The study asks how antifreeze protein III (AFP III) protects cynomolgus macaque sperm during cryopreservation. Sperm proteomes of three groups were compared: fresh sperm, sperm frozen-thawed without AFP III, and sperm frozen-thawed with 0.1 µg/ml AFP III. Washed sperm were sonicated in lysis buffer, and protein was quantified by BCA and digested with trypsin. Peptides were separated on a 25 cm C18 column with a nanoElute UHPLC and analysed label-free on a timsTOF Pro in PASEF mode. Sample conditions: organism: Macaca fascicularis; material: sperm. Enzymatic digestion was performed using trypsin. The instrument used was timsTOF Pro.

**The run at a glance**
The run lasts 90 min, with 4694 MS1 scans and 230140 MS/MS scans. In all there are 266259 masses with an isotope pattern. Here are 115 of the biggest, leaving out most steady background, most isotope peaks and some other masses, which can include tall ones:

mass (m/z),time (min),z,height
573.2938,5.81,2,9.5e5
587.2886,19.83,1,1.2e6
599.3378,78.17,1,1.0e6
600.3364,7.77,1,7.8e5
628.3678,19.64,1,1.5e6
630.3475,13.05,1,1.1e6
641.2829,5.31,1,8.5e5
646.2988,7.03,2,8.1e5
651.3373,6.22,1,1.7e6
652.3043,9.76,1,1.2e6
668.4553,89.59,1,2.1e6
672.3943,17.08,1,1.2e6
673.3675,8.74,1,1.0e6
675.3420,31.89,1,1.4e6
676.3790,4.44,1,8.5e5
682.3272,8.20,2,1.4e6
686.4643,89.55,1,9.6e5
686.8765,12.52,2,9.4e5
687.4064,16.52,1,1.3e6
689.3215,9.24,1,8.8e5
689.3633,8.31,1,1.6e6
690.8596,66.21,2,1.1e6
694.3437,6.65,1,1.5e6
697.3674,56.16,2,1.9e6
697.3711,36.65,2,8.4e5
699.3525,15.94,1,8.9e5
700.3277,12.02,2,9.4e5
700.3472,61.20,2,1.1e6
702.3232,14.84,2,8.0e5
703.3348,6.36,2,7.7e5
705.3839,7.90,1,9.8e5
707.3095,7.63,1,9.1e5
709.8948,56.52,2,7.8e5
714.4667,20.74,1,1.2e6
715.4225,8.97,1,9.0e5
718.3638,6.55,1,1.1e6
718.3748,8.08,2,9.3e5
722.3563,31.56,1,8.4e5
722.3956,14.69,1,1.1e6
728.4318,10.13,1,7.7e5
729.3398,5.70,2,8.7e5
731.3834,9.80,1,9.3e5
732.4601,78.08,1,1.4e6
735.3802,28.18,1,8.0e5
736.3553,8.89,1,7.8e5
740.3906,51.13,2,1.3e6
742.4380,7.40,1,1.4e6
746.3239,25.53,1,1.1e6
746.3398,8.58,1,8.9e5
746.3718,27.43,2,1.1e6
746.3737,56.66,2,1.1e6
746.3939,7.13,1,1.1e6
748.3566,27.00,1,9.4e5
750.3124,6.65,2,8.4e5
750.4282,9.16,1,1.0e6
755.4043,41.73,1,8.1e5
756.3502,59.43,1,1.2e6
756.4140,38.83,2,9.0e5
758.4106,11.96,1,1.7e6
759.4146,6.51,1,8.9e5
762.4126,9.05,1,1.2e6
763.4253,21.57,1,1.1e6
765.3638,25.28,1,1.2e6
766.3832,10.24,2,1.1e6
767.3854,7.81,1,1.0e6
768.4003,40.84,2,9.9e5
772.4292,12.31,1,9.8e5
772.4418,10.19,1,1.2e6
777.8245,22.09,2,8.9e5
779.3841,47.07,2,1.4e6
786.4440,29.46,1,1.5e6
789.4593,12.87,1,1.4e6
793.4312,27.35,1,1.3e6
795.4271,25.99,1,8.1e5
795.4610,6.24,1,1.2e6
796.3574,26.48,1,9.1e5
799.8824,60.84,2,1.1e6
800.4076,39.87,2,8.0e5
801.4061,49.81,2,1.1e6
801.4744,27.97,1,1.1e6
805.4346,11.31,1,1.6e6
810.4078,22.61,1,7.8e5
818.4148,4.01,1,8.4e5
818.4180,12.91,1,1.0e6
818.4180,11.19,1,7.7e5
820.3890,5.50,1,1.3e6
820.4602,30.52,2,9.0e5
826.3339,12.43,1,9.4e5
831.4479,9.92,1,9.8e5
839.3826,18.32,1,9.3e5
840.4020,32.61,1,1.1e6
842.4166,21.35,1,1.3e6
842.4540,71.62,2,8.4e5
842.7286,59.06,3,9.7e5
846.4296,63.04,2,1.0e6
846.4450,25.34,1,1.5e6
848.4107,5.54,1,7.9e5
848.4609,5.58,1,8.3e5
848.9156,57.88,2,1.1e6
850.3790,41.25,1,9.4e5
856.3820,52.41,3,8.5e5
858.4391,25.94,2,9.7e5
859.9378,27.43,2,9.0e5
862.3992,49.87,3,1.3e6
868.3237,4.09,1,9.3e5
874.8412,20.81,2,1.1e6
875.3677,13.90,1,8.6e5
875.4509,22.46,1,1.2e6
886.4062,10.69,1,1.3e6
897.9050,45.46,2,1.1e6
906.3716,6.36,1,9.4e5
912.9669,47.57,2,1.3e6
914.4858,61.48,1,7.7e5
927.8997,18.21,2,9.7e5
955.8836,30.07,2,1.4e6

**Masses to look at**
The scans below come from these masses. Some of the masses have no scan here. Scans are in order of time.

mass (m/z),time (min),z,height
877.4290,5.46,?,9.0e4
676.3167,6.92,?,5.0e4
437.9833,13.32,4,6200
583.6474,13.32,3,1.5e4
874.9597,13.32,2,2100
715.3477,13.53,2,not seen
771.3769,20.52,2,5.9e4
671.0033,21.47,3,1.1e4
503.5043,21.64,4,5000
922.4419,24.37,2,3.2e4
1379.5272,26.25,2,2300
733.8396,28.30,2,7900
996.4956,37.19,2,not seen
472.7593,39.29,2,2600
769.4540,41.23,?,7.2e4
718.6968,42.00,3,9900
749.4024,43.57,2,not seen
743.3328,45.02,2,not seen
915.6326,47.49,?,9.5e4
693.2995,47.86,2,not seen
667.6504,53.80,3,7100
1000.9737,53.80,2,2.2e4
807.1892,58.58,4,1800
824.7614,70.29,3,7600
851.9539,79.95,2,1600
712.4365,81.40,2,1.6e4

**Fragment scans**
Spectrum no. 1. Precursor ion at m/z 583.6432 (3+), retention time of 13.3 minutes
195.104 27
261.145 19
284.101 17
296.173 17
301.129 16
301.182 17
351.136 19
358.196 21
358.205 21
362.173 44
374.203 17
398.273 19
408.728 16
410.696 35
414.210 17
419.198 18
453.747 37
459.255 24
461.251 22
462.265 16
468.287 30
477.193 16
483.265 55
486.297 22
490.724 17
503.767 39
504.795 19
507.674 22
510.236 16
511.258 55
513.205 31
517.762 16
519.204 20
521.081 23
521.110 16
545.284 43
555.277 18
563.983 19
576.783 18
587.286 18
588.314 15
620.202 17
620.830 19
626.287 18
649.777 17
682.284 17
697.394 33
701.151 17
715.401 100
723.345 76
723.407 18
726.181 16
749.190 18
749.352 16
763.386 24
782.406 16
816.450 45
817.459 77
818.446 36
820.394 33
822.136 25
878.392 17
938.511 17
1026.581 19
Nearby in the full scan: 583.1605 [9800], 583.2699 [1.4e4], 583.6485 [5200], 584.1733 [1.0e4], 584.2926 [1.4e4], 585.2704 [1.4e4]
Best hit: PLYHPDPLTGTAKPNK
Conf.: 0.99
Peak labels: int TAK = 301.182 | y(3) = 358.205 | b(6)(2+) = 362.173 | b(3) = 374.203 | y(8)(2+) = 408.728 | b(7)(2+) = 410.696 | int LYH = 414.210 | y(4)-H2O = 468.287 | a(4) = 483.265 | y(4) = 486.297 | y(10)-H2O(2+) = 504.795 | b(4) = 511.258 | int YHPD = 513.205 | b(9)(2+) = 517.762 | y(7)-H2O = 697.394 | y(7) = 715.401 | b(6) = 723.345 | y(8) = 816.450 | b(7) = 820.394 | y(10) = 1026.581

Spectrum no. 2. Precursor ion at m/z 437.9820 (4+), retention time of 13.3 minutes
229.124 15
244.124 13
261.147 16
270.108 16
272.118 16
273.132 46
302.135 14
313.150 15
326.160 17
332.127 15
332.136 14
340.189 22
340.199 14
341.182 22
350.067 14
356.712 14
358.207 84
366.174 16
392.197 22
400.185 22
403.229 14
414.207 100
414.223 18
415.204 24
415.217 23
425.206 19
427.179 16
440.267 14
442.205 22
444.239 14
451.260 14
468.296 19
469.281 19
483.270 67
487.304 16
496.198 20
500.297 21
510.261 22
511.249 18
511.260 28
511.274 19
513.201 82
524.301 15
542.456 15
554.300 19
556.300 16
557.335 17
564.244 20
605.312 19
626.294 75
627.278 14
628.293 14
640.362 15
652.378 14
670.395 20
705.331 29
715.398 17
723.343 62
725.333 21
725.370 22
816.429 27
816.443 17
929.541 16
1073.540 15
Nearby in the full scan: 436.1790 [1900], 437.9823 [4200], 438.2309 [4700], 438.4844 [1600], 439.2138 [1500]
The same neutral mass as scan 1, at another charge and at about the same time. Shared peaks include that scan's b(4), b(6), y(3), y(7) and y(8).
Best hit: PLYHPDPLTGTAKPNK
Conf.: 0.90
Peak labels: y(2)-NH3 = 244.124 | y(3)-NH3 = 341.182 | y(3) = 358.207 | int LYH = 414.207 | y(4)-NH3 = 469.281 | a(4) = 483.270 | b(4) = 511.260 | int YHPD = 513.201 | y(5) = 557.335 | y(6)-H2O = 640.362 | b(6)-H2O = 705.331 | y(7) = 715.398 | b(6) = 723.343 | y(8) = 816.443 | y(9) = 929.541 | b(10)-H2O = 1073.540

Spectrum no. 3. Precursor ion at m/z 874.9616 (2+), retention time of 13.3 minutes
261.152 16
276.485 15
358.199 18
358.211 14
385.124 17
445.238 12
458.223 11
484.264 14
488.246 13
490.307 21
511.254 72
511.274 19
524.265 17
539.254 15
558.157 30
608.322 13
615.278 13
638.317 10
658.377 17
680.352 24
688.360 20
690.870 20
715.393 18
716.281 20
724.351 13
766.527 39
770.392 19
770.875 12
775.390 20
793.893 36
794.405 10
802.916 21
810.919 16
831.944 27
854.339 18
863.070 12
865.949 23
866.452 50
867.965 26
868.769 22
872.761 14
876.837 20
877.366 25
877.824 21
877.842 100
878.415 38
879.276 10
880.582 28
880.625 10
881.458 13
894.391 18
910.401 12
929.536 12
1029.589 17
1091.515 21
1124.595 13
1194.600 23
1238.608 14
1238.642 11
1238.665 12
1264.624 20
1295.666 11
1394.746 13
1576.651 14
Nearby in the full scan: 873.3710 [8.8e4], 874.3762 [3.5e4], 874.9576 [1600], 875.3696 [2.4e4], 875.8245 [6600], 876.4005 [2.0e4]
Same neutral mass as scan 2, at another charge and at about the same time. Shared peaks include that scan's y(3), y(7) and y(9).
Best hit: PLYHPDPLTGTAKPNK
Conf.: 0.70
Also possible: none of these [0.30]
Peak labels: y(2) = 261.152 | y(3) = 358.211 | b(4) = 511.274 | b(5) = 608.322 | y(6) = 658.377 | y(13)(2+) = 688.360 | y(7) = 715.393 | precursor-H2O(2+) = 865.949 | precursor-NH3(2+) = 866.452 | y(9) = 929.536 | y(11)-NH3 = 1124.595 | y(12) = 1238.665

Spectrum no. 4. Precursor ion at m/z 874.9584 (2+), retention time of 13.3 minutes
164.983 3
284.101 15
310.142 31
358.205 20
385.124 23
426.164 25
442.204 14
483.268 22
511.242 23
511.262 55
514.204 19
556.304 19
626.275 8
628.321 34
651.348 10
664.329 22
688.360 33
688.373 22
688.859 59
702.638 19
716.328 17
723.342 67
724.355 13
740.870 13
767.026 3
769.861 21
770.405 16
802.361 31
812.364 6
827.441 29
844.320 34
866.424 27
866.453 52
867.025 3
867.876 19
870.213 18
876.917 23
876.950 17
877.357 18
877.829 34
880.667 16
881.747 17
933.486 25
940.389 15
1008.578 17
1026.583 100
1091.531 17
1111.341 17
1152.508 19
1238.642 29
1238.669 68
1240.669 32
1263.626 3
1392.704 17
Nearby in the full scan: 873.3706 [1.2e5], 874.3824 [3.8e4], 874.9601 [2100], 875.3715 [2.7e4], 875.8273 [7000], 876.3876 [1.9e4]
Same neutral mass as scan 2, in a different charge state and at about the same time. The peaks in common include that scan's b(4), b(6) and y(3).
Best hit: PLYHPDPLTGTAKPNK
Conf.: 0.85
Also possible: none of these [0.15]
Peak labels: y(3) = 358.205 | a(4) = 483.268 | b(4) = 511.262 | y(13)(2+) = 688.373 | b(6) = 723.342 | precursor-NH3(2+) = 866.453 | b(8) = 933.486 | y(10)-H2O = 1008.578 | y(10) = 1026.583 | b(10) = 1091.531 | y(12) = 1238.669 | b(12) = 1263.626

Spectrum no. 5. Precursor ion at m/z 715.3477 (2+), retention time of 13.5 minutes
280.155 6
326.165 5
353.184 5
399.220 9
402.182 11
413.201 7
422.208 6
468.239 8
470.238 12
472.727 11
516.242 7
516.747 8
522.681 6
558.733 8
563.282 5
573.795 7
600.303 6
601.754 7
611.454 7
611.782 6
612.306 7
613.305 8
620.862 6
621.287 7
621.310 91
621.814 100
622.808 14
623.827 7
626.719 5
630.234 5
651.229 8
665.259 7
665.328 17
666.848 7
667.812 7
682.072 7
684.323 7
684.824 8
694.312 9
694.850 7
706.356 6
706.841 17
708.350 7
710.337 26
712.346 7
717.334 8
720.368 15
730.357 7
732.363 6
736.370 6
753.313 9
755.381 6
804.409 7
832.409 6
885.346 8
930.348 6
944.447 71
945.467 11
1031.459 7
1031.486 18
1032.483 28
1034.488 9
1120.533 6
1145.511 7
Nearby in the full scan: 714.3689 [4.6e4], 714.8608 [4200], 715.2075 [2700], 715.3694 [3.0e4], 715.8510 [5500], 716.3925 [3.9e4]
Best hit: TSPISPHFTGTER
Conf.: 0.80
Also possible: none of these [0.20]
Peak labels: b(4) = 399.220 | b(5)-H2O = 468.239 | y(8)(2+) = 472.727 | y(9)(2+) = 516.242 | y(9)(2+) M+1 = 516.747 | y(11)-H2O(2+) = 612.306 | y(11)(2+) = 621.310 | y(11)(2+) M+1 = 621.814 | precursor-NH3(2+) = 706.841 | y(6) = 710.337 | b(7) = 720.368 | y(8) = 944.447 | y(9) = 1031.486

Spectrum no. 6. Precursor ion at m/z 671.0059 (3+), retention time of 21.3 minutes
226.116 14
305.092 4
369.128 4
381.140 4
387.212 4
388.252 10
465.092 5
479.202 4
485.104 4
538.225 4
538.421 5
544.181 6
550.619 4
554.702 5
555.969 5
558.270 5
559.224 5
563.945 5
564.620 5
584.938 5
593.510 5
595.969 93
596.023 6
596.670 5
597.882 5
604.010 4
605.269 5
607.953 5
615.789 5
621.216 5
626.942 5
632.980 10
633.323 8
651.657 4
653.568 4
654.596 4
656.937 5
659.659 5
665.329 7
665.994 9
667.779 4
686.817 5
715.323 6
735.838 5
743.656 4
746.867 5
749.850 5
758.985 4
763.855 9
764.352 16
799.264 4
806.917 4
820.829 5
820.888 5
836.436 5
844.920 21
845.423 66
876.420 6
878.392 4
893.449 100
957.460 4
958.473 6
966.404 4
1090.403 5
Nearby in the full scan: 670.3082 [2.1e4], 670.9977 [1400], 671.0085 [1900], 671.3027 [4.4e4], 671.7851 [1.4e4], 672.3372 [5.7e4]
Best hit: PQPPVPRPEHC(cam)EGAAAGLK
Conf.: 0.80
Also possible: none of these [0.20]
Peak labels: b(2) = 226.116 | y(4) = 388.252 | y(17)(3+) = 595.969 | precursor-NH3(3+) = 665.329 | y(14)(2+) = 746.867 | y(16)(2+) = 844.920 | y(9) = 876.420 | y(17)(2+) = 893.449 | y(18)(2+) = 957.460

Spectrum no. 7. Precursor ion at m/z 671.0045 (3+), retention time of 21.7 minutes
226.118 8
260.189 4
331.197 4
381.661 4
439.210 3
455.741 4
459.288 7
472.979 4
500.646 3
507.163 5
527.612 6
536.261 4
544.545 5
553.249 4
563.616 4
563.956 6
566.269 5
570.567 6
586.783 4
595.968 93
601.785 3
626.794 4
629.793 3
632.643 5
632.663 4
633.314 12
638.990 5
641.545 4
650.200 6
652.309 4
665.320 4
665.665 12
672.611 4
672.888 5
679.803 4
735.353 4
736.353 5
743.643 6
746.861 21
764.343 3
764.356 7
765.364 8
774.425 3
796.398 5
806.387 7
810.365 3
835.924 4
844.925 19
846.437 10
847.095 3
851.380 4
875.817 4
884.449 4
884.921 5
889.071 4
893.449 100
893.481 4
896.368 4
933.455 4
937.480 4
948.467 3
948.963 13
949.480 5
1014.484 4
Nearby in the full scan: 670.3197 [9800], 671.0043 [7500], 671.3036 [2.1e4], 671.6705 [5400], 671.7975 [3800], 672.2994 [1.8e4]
Best hit: PQPPVPRPEHC(cam)EGAAAGLK
Conf.: 0.90
Peak labels: b(2) = 226.118 | y(5) = 459.288 | y(16)(3+) = 563.616 | y(17)(3+) = 595.968 | y(14)(2+) = 746.861 | y(15)(2+) = 796.398 | y(16)-H2O(2+) = 835.924 | y(16)(2+) = 844.925 | y(17)-H2O(2+) = 884.449 | y(17)(2+) = 893.449 | y(18)-H2O(2+) = 948.467 | y(18)-NH3(2+) = 948.963

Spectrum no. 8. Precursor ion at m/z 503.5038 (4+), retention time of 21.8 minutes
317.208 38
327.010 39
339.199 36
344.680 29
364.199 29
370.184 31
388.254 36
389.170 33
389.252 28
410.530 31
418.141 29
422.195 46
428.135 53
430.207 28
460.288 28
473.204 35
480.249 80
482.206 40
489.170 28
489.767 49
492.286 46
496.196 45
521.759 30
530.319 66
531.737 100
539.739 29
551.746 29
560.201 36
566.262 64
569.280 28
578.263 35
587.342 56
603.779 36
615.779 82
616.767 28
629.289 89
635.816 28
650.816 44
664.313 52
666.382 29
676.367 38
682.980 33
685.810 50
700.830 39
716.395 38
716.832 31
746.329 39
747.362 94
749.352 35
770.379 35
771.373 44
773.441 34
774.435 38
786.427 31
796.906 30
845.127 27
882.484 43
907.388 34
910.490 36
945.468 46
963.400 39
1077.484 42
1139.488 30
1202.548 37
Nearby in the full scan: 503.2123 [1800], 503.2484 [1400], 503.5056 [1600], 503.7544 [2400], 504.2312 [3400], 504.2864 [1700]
Best hit: PQPPVPRPEHC(cam)EGAAAGLK
Conf.: 0.55
Also possible: none of these [0.45]
Peak labels: y(4) = 388.254 | y(9)-NH3(2+) = 430.207 | y(6) = 530.319 | y(7) = 587.342 | y(8) = 716.395

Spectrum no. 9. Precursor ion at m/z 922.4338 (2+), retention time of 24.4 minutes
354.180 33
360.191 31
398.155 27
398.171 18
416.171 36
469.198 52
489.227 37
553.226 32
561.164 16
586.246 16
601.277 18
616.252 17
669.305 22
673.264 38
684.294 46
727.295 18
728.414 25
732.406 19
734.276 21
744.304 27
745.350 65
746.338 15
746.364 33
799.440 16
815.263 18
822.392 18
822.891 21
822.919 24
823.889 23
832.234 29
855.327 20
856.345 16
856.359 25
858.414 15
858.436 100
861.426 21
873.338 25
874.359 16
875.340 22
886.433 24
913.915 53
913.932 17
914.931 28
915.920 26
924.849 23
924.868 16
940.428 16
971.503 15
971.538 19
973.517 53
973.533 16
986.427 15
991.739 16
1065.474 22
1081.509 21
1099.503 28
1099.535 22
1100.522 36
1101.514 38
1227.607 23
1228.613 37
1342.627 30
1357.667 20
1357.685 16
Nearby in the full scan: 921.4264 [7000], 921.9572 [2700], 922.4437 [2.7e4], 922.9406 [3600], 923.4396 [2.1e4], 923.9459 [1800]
Best hit: EASQAEQELLQQEQGR
Conf.: 0.99
Peak labels: y(3) = 360.191 | b(4)-H2O = 398.171 | b(4) = 416.171 | b(5)-H2O = 469.198 | b(6) = 616.252 | b(7)-NH3 = 727.295 | b(7) = 744.304 | y(6) = 745.350 | y(14)(2+) = 822.392 | y(14)(2+) M+1 = 822.891 | b(8)-H2O = 855.327 | b(8)-NH3 = 856.345 | y(7) = 858.436 | b(8) = 873.338 | precursor-NH3(2+) = 913.932 | y(8) = 971.538 | b(9) = 986.427 | b(10)-H2O = 1081.509 | b(10) = 1099.535 | b(11) = 1227.607 | y(10) = 1228.613 | y(11) = 1357.667

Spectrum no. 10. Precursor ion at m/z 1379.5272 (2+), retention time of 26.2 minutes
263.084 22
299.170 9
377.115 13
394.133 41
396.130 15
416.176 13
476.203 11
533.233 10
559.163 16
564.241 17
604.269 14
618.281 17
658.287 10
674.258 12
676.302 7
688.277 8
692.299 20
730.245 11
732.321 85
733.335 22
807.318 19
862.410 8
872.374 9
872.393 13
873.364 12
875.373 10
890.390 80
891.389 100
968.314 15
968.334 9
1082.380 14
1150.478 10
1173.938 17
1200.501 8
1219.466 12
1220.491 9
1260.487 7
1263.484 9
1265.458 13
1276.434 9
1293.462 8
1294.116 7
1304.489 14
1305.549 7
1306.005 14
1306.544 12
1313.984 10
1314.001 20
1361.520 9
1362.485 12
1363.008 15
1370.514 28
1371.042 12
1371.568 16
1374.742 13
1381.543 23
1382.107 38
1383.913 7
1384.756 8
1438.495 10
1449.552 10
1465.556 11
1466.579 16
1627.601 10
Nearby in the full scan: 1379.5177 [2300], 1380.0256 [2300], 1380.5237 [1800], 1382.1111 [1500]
Best hit: NTPYQQGTPC(cam)ASC(cam)PDNC(cam)DQGLC(cam)TN
Conf.: 0.90
Peak labels: int QGL = 299.170 | y(3)-NH3 = 377.115 | y(3) = 394.133 | b(4) = 476.203 | y(5) = 564.241 | b(5) = 604.269 | y(6) = 692.299 | b(6) = 732.321 | y(7) = 807.318 | b(8)-H2O = 872.393 | b(8)-NH3 = 873.364 | b(8) = 890.390 | b(11)-H2O = 1200.501 | y(11)-NH3 = 1276.434 | y(11) = 1293.462 | b(12) = 1305.549 | precursor-H2O(2+) = 1370.514 | precursor-NH3(2+) = 1371.042 | b(13) = 1465.556

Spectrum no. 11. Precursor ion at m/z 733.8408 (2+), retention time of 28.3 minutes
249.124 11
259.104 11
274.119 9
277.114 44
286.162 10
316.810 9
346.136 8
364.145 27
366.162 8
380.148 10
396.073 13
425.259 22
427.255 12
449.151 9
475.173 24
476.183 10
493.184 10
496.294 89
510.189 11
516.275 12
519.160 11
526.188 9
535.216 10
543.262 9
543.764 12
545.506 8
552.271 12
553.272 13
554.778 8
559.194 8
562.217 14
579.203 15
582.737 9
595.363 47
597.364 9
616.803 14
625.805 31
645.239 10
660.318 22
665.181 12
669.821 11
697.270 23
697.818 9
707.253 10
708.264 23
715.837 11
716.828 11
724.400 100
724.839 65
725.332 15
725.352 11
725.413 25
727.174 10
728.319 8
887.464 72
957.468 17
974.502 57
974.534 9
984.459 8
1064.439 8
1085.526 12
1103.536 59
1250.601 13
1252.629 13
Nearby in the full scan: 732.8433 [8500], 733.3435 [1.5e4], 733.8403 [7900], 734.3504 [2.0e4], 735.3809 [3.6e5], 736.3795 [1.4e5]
Best hit: ESFESYEVAHLR
Conf.: 0.99
Peak labels: int FE-H2O = 259.104 | int FE = 277.114 | b(3)-H2O = 346.136 | b(3) = 364.145 | y(3) = 425.259 | b(4)-H2O = 475.173 | b(4) = 493.184 | y(4) = 496.294 | y(9)-H2O(2+) = 543.262 | y(9)-NH3(2+) = 543.764 | y(9)(2+) = 552.271 | y(5) = 595.363 | y(10)-H2O(2+) = 616.803 | y(10)(2+) = 625.805 | y(11)-H2O(2+) = 660.318 | y(6) = 724.400 | precursor-H2O(2+) = 724.839 | precursor-NH3(2+) = 725.332 | y(7) = 887.464 | y(8)-NH3 = 957.468 | y(8) = 974.502 | y(9)-H2O = 1085.526 | y(9) = 1103.536 | y(10) = 1250.601

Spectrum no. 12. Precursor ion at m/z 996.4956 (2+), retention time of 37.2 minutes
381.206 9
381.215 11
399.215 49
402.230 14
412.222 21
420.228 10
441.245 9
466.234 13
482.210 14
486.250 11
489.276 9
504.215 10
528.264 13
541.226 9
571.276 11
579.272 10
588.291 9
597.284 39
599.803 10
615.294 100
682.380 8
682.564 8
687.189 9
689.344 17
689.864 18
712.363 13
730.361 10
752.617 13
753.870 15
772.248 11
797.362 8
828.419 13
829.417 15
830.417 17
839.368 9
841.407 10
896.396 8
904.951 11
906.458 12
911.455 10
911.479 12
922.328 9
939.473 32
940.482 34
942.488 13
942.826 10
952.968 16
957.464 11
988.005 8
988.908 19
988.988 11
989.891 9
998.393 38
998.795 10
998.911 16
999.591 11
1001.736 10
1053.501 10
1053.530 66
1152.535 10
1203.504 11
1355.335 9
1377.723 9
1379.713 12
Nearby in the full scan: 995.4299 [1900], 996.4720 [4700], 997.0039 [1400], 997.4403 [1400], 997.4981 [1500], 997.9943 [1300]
Best hit: SPTISEPQVPQPENEALR
Conf.: 0.90
Peak labels: b(4)-H2O = 381.215 | b(5) = 486.250 | int PTISE = 528.264 | int PENEA = 541.226 | b(6)-H2O = 597.284 | b(6) = 615.294 | b(7) = 712.363 | y(13)(2+) = 753.870 | y(7) = 828.419 | a(9) = 911.479 | b(9) = 939.473 | b(9) M+1 = 940.482 | precursor-NH3(2+) = 988.005 | y(9) = 1053.530 | y(12) = 1377.723

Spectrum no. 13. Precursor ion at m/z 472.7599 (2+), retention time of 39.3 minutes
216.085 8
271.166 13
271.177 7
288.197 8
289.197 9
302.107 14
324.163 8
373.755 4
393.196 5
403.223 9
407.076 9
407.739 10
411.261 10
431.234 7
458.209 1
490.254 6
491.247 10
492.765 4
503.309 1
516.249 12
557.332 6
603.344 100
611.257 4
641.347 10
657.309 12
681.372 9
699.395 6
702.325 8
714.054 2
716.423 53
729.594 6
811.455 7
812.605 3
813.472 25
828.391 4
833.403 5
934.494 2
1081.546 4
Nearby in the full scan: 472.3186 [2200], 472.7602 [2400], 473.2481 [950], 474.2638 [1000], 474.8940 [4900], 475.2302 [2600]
Best hit: MPLISDLR
Conf.: 0.99
Peak labels: y(2)-NH3 = 271.177 | y(2) = 288.197 | b(3)-H2O = 324.163 | y(3) = 403.223 | y(4) = 490.254 | y(5) = 603.344 | b(6) = 657.309 | y(6)-NH3 = 699.395 | y(6) = 716.423 | y(7) = 813.472

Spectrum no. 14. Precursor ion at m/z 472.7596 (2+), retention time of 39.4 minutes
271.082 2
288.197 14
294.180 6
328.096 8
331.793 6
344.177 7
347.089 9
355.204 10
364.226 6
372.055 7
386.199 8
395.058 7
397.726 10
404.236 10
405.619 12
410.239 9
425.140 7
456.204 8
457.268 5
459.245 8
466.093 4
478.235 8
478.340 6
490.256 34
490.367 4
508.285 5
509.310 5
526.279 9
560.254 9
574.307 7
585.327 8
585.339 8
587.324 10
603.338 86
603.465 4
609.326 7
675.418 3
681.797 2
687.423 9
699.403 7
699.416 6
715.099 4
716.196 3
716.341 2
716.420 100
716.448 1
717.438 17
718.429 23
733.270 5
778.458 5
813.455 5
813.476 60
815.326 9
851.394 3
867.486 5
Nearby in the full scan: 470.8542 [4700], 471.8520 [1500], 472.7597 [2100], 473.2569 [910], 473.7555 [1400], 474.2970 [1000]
The same precursor as scan 13 and at about the same time. Recurring here: scan 13's y(2), y(4), y(5), y(6) and y(7).
Best hit: MPLISDLR
Conf.: 0.99
Peak labels: y(2) = 288.197 | y(3)-NH3 = 386.199 | y(4) = 490.256 | int PLISD = 526.279 | y(5)-H2O = 585.327 | y(5) = 603.338 | y(6)-NH3 = 699.403 | y(6) = 716.420 | y(7) = 813.476

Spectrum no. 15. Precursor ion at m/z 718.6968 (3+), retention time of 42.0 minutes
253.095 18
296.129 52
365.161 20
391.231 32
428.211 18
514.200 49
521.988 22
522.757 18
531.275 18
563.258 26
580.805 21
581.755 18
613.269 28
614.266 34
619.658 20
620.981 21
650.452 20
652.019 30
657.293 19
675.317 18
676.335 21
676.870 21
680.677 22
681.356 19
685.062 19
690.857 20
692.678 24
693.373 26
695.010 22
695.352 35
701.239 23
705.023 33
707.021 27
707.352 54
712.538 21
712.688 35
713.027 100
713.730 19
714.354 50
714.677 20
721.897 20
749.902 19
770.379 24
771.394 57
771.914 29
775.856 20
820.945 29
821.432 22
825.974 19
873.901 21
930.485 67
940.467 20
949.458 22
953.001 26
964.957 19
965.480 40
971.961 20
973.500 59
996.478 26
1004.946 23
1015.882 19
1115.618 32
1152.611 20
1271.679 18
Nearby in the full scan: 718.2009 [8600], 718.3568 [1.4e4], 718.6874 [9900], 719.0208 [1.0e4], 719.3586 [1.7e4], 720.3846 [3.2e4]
Best hit: AHSSMVGVNLPHKASGFLMK(carb)
Conf.: 0.40
Also possible: none of these [0.60]
Peak labels: b(3) = 296.129 | b(4)-H2O = 365.161 | b(5) = 514.200 | y(9)-NH3(2+) = 522.757 | y(9)(2+) = 531.275 | b(6) = 613.269 | y(12)(2+) = 693.373 | y(6)-H2O = 707.352 | precursor-H2O(3+) = 712.688 | precursor-NH3(3+) = 713.027 | y(14)(2+) = 771.394 | y(15)(2+) = 820.945 | y(18)(2+) = 973.500 | b(10) = 996.478 | y(11) = 1271.679

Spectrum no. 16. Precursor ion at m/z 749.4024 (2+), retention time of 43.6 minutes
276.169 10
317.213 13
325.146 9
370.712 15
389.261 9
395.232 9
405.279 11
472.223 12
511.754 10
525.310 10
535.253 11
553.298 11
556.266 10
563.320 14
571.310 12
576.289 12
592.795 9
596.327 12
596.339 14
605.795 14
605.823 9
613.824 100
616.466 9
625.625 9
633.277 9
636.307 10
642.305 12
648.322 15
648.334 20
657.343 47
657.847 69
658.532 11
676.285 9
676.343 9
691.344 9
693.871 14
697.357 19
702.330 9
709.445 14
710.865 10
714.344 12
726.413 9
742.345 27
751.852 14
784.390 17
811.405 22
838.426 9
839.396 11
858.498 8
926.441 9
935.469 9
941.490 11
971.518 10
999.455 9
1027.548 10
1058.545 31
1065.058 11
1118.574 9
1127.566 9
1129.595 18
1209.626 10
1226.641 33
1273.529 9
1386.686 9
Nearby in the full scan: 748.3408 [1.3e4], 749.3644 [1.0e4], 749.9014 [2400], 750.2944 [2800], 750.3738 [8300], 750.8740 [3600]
Best hit: IASPASDFLAHIQK
Conf.: 0.99
Peak labels: y(4) = 525.310 | y(5) = 596.339 | y(11)(2+) = 613.824 | b(7) = 642.305 | y(12)-H2O(2+) = 648.334 | y(12)(2+) = 657.343 | y(12)(2+) M+1 = 657.847 | b(13)(2+) = 676.343 | y(6) = 709.445 | y(8) = 971.518 | y(9) = 1058.545 | y(10) = 1129.595 | y(11)-NH3 = 1209.626 | y(11) = 1226.641

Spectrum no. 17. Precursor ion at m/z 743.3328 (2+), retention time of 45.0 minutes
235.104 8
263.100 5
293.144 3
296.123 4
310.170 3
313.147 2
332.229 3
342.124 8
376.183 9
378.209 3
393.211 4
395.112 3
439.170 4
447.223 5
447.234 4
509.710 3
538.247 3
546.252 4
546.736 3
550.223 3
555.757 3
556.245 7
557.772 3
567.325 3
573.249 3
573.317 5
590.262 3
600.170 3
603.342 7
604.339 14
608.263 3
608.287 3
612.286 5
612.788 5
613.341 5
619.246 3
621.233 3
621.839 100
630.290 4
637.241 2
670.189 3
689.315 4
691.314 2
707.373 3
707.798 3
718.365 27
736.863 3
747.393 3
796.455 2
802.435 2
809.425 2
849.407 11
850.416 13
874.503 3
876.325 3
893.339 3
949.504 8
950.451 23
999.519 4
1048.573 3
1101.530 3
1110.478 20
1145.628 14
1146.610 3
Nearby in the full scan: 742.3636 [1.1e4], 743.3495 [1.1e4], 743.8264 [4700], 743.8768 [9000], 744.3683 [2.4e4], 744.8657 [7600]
Best hit: DFLC(cam)TMDGSGALAK
Conf.: 0.90
Peak labels: a(2) = 235.104 | b(2) = 263.100 | b(3) = 376.183 | y(11)-H2O(2+) = 546.736 | y(7) = 603.342 | y(12)(2+) = 612.286 | y(12)(2+) M+1 = 612.788 | b(5)-H2O = 619.246 | y(8) = 718.365 | y(9) = 849.407 | y(10) = 950.451 | y(11) = 1110.478

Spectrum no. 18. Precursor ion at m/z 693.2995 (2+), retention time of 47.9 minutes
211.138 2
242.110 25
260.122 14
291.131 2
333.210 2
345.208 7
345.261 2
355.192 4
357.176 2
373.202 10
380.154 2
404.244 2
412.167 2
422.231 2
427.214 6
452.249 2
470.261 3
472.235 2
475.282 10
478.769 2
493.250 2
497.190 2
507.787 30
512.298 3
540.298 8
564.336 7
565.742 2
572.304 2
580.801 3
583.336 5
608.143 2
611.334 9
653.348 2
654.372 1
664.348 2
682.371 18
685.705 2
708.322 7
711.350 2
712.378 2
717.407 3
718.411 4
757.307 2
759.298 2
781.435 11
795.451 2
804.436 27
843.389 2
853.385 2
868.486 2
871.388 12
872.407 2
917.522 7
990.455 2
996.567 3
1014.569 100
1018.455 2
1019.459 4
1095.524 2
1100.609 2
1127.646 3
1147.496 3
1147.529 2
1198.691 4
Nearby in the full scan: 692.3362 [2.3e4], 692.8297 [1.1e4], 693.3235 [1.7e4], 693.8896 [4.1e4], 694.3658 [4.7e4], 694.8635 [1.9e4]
Best hit: LHDGGLDYFEGY
Conf.: 0.60
Also possible: none of these [0.40]
Peak labels: b(7) = 708.322 | b(8)-H2O = 853.385 | b(8) = 871.388 | b(9) = 1018.455 | b(10) = 1147.496

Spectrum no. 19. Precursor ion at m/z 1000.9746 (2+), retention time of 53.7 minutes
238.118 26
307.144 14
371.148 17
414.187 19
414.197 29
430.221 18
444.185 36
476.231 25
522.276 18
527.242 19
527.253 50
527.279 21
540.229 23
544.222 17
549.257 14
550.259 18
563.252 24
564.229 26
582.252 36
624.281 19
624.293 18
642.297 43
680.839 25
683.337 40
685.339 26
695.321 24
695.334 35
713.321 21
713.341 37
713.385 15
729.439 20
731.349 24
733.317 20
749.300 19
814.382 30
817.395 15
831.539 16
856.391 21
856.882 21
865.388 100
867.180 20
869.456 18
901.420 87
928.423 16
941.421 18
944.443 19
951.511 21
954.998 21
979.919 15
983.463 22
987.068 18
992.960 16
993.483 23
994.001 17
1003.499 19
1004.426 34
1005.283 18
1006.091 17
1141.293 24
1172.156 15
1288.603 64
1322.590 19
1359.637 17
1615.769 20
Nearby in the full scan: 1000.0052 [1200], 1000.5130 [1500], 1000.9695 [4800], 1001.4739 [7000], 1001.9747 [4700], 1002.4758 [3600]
Best hit: ISAPSADAPMFVMGVNHEK
Conf.: 0.90
Peak labels: y(4) = 527.253 | b(6) = 527.279 | b(7)-H2O = 624.293 | b(7) = 642.297 | y(6) = 683.337 | b(8)-H2O = 695.334 | b(8) = 713.341 | y(7) = 814.382 | y(16)-H2O(2+) = 856.391 | y(16)-NH3(2+) = 856.882 | y(16)(2+) = 865.388 | b(10) = 941.421 | y(18)(2+) = 944.443 | y(11) = 1288.603 | y(12) = 1359.637

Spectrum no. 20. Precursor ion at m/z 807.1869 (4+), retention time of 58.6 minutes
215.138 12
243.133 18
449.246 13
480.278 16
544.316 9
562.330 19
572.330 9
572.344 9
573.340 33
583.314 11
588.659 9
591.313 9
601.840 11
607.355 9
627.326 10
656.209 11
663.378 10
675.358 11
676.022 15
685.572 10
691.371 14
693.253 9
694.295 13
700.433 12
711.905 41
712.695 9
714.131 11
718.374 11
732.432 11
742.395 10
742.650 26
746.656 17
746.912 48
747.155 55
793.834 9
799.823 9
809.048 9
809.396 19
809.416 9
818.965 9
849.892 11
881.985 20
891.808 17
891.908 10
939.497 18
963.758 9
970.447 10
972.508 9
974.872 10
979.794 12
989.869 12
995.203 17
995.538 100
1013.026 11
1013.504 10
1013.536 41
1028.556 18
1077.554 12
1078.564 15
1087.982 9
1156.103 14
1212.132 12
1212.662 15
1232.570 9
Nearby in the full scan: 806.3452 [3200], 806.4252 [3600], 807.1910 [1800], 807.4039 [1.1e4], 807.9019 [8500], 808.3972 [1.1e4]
Best hit: LEPTLHLLGVQFDQNVAHGIITEKPGVATK
Conf.: 0.90
Peak labels: a(2) = 215.138 | b(2) = 243.133 | y(6) = 572.344 | y(12)(2+) = 607.355 | a(6) = 663.378 | b(6) = 691.371 | y(7) = 700.433 | y(20)(3+) = 718.374 | y(28)(4+) = 746.656 | y(28)(4+) M+1 = 746.912 | y(17)(2+) = 881.985 | y(18)(2+) = 939.497 | y(28)(3+) = 995.203 | y(19)(2+) = 1013.026

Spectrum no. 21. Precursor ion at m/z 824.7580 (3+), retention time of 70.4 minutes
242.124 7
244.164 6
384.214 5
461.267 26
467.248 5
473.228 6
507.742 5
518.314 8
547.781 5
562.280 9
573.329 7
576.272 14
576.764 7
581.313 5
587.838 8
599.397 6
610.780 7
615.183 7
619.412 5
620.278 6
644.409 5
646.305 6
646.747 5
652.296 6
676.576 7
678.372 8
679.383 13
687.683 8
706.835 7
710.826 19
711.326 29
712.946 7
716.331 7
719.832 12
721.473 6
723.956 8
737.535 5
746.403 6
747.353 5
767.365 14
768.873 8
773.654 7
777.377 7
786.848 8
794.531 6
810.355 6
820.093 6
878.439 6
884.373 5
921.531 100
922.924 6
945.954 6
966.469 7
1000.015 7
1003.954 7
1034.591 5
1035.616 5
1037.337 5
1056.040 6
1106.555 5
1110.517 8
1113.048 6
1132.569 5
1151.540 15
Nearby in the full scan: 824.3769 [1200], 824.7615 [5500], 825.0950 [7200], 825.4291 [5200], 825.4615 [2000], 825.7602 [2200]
Best hit: LVEQHGSDVWWTLPPEQLLPK
Conf.: 0.60
Also possible: none of these [0.40]
Peak labels: y(2) = 244.164 | y(8)(2+) = 461.267 | b(10)(2+) = 576.272 | int PPEQLL = 678.372 | b(12)-H2O(2+) = 710.826 | b(12)-NH3(2+) = 711.326 | b(12)(2+) = 719.832 | b(13)-H2O(2+) = 767.365 | y(8) = 921.531 | b(19)-NH3(2+) = 1106.555 | b(10) = 1151.540

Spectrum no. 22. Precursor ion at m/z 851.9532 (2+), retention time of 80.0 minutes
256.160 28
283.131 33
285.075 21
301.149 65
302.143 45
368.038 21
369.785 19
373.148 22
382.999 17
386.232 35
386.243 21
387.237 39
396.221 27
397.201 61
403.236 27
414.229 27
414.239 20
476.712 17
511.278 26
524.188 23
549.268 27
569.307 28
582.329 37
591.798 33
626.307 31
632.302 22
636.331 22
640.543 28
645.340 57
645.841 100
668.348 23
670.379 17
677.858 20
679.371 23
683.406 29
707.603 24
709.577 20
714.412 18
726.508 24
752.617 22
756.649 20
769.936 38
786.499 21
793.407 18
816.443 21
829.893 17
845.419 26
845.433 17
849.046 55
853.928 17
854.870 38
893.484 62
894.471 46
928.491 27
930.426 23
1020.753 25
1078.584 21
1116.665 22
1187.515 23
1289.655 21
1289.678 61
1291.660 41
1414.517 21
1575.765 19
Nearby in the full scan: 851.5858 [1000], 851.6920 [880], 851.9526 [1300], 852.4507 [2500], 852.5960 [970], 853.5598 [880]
Best hit: AASALPDLAPDVFFLR
Conf.: 0.90
Peak labels: b(4) = 301.149 | b(5)-H2O = 396.221 | b(5) = 414.239 | b(6) = 511.278 | y(4) = 582.329 | b(7) = 626.307 | y(11)-H2O(2+) = 636.331 | y(11)(2+) = 645.340 | y(15)(2+) = 816.443 | y(7) = 893.484 | y(11) = 1289.678

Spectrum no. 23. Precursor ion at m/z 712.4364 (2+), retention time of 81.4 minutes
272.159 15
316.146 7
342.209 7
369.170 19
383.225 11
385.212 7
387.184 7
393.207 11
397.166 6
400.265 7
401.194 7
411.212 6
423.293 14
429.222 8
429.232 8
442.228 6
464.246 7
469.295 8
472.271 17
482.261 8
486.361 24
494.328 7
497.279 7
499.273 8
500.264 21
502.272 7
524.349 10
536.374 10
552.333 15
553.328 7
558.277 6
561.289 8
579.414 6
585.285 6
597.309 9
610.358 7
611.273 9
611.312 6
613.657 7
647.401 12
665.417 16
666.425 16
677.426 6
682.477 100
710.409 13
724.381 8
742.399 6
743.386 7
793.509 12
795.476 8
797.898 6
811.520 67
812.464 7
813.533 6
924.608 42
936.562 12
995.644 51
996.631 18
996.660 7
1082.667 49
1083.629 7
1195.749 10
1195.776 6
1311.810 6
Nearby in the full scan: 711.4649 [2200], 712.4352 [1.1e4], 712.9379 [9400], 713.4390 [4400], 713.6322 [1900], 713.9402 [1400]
Best hit: LDLSALEPVLLIK
Conf.: 0.99
Peak labels: int LSA = 272.159 | int DLS = 316.146 | b(3) = 342.209 | int DLSA = 387.184 | int PVLL = 423.293 | b(4) = 429.232 | a(5) = 472.271 | b(5)-H2O = 482.261 | y(4) = 486.361 | b(5) = 500.264 | int PVLLI = 536.374 | y(6) = 682.477 | b(7)-H2O = 724.381 | b(7) = 742.399 | y(7)-H2O = 793.509 | y(7) = 811.520 | y(8) = 924.608 | y(9) = 995.644 | y(10) = 1082.667 | y(11) = 1195.776

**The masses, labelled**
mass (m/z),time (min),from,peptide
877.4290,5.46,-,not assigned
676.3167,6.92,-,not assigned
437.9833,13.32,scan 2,PLYHPDPLTGTAKPNK
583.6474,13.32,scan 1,PLYHPDPLTGTAKPNK
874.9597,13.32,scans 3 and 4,PLYHPDPLTGTAKPNK
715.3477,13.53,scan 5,TSPISPHFTGTER (uncertain)
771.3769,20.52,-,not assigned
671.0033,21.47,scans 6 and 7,PQPPVPRPEHC(cam)EGAAAGLK
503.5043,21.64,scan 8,PQPPVPRPEHC(cam)EGAAAGLK (uncertain)
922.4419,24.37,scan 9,EASQAEQELLQQEQGR
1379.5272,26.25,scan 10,NTPYQQGTPC(cam)ASC(cam)PDNC(cam)DQGLC(cam)TN
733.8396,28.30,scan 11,ESFESYEVAHLR
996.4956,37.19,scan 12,SPTISEPQVPQPENEALR
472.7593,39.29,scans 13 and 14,MPLISDLR
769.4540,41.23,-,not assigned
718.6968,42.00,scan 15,AHSSMVGVNLPHKASGFLMK(carb) (only a guess)
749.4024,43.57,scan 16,IASPASDFLAHIQK
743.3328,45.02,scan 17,DFLC(cam)TMDGSGALAK
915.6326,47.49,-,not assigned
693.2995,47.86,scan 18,LHDGGLDYFEGY (uncertain)
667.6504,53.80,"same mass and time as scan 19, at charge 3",ISAPSADAPMFVMGVNHEK
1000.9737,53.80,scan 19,ISAPSADAPMFVMGVNHEK
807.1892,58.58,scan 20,LEPTLHLLGVQFDQNVAHGIITEKPGVATK
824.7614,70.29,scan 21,LVEQHGSDVWWTLPPEQLLPK (uncertain)
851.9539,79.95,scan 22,AASALPDLAPDVFFLR
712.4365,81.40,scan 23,LDLSALEPVLLIK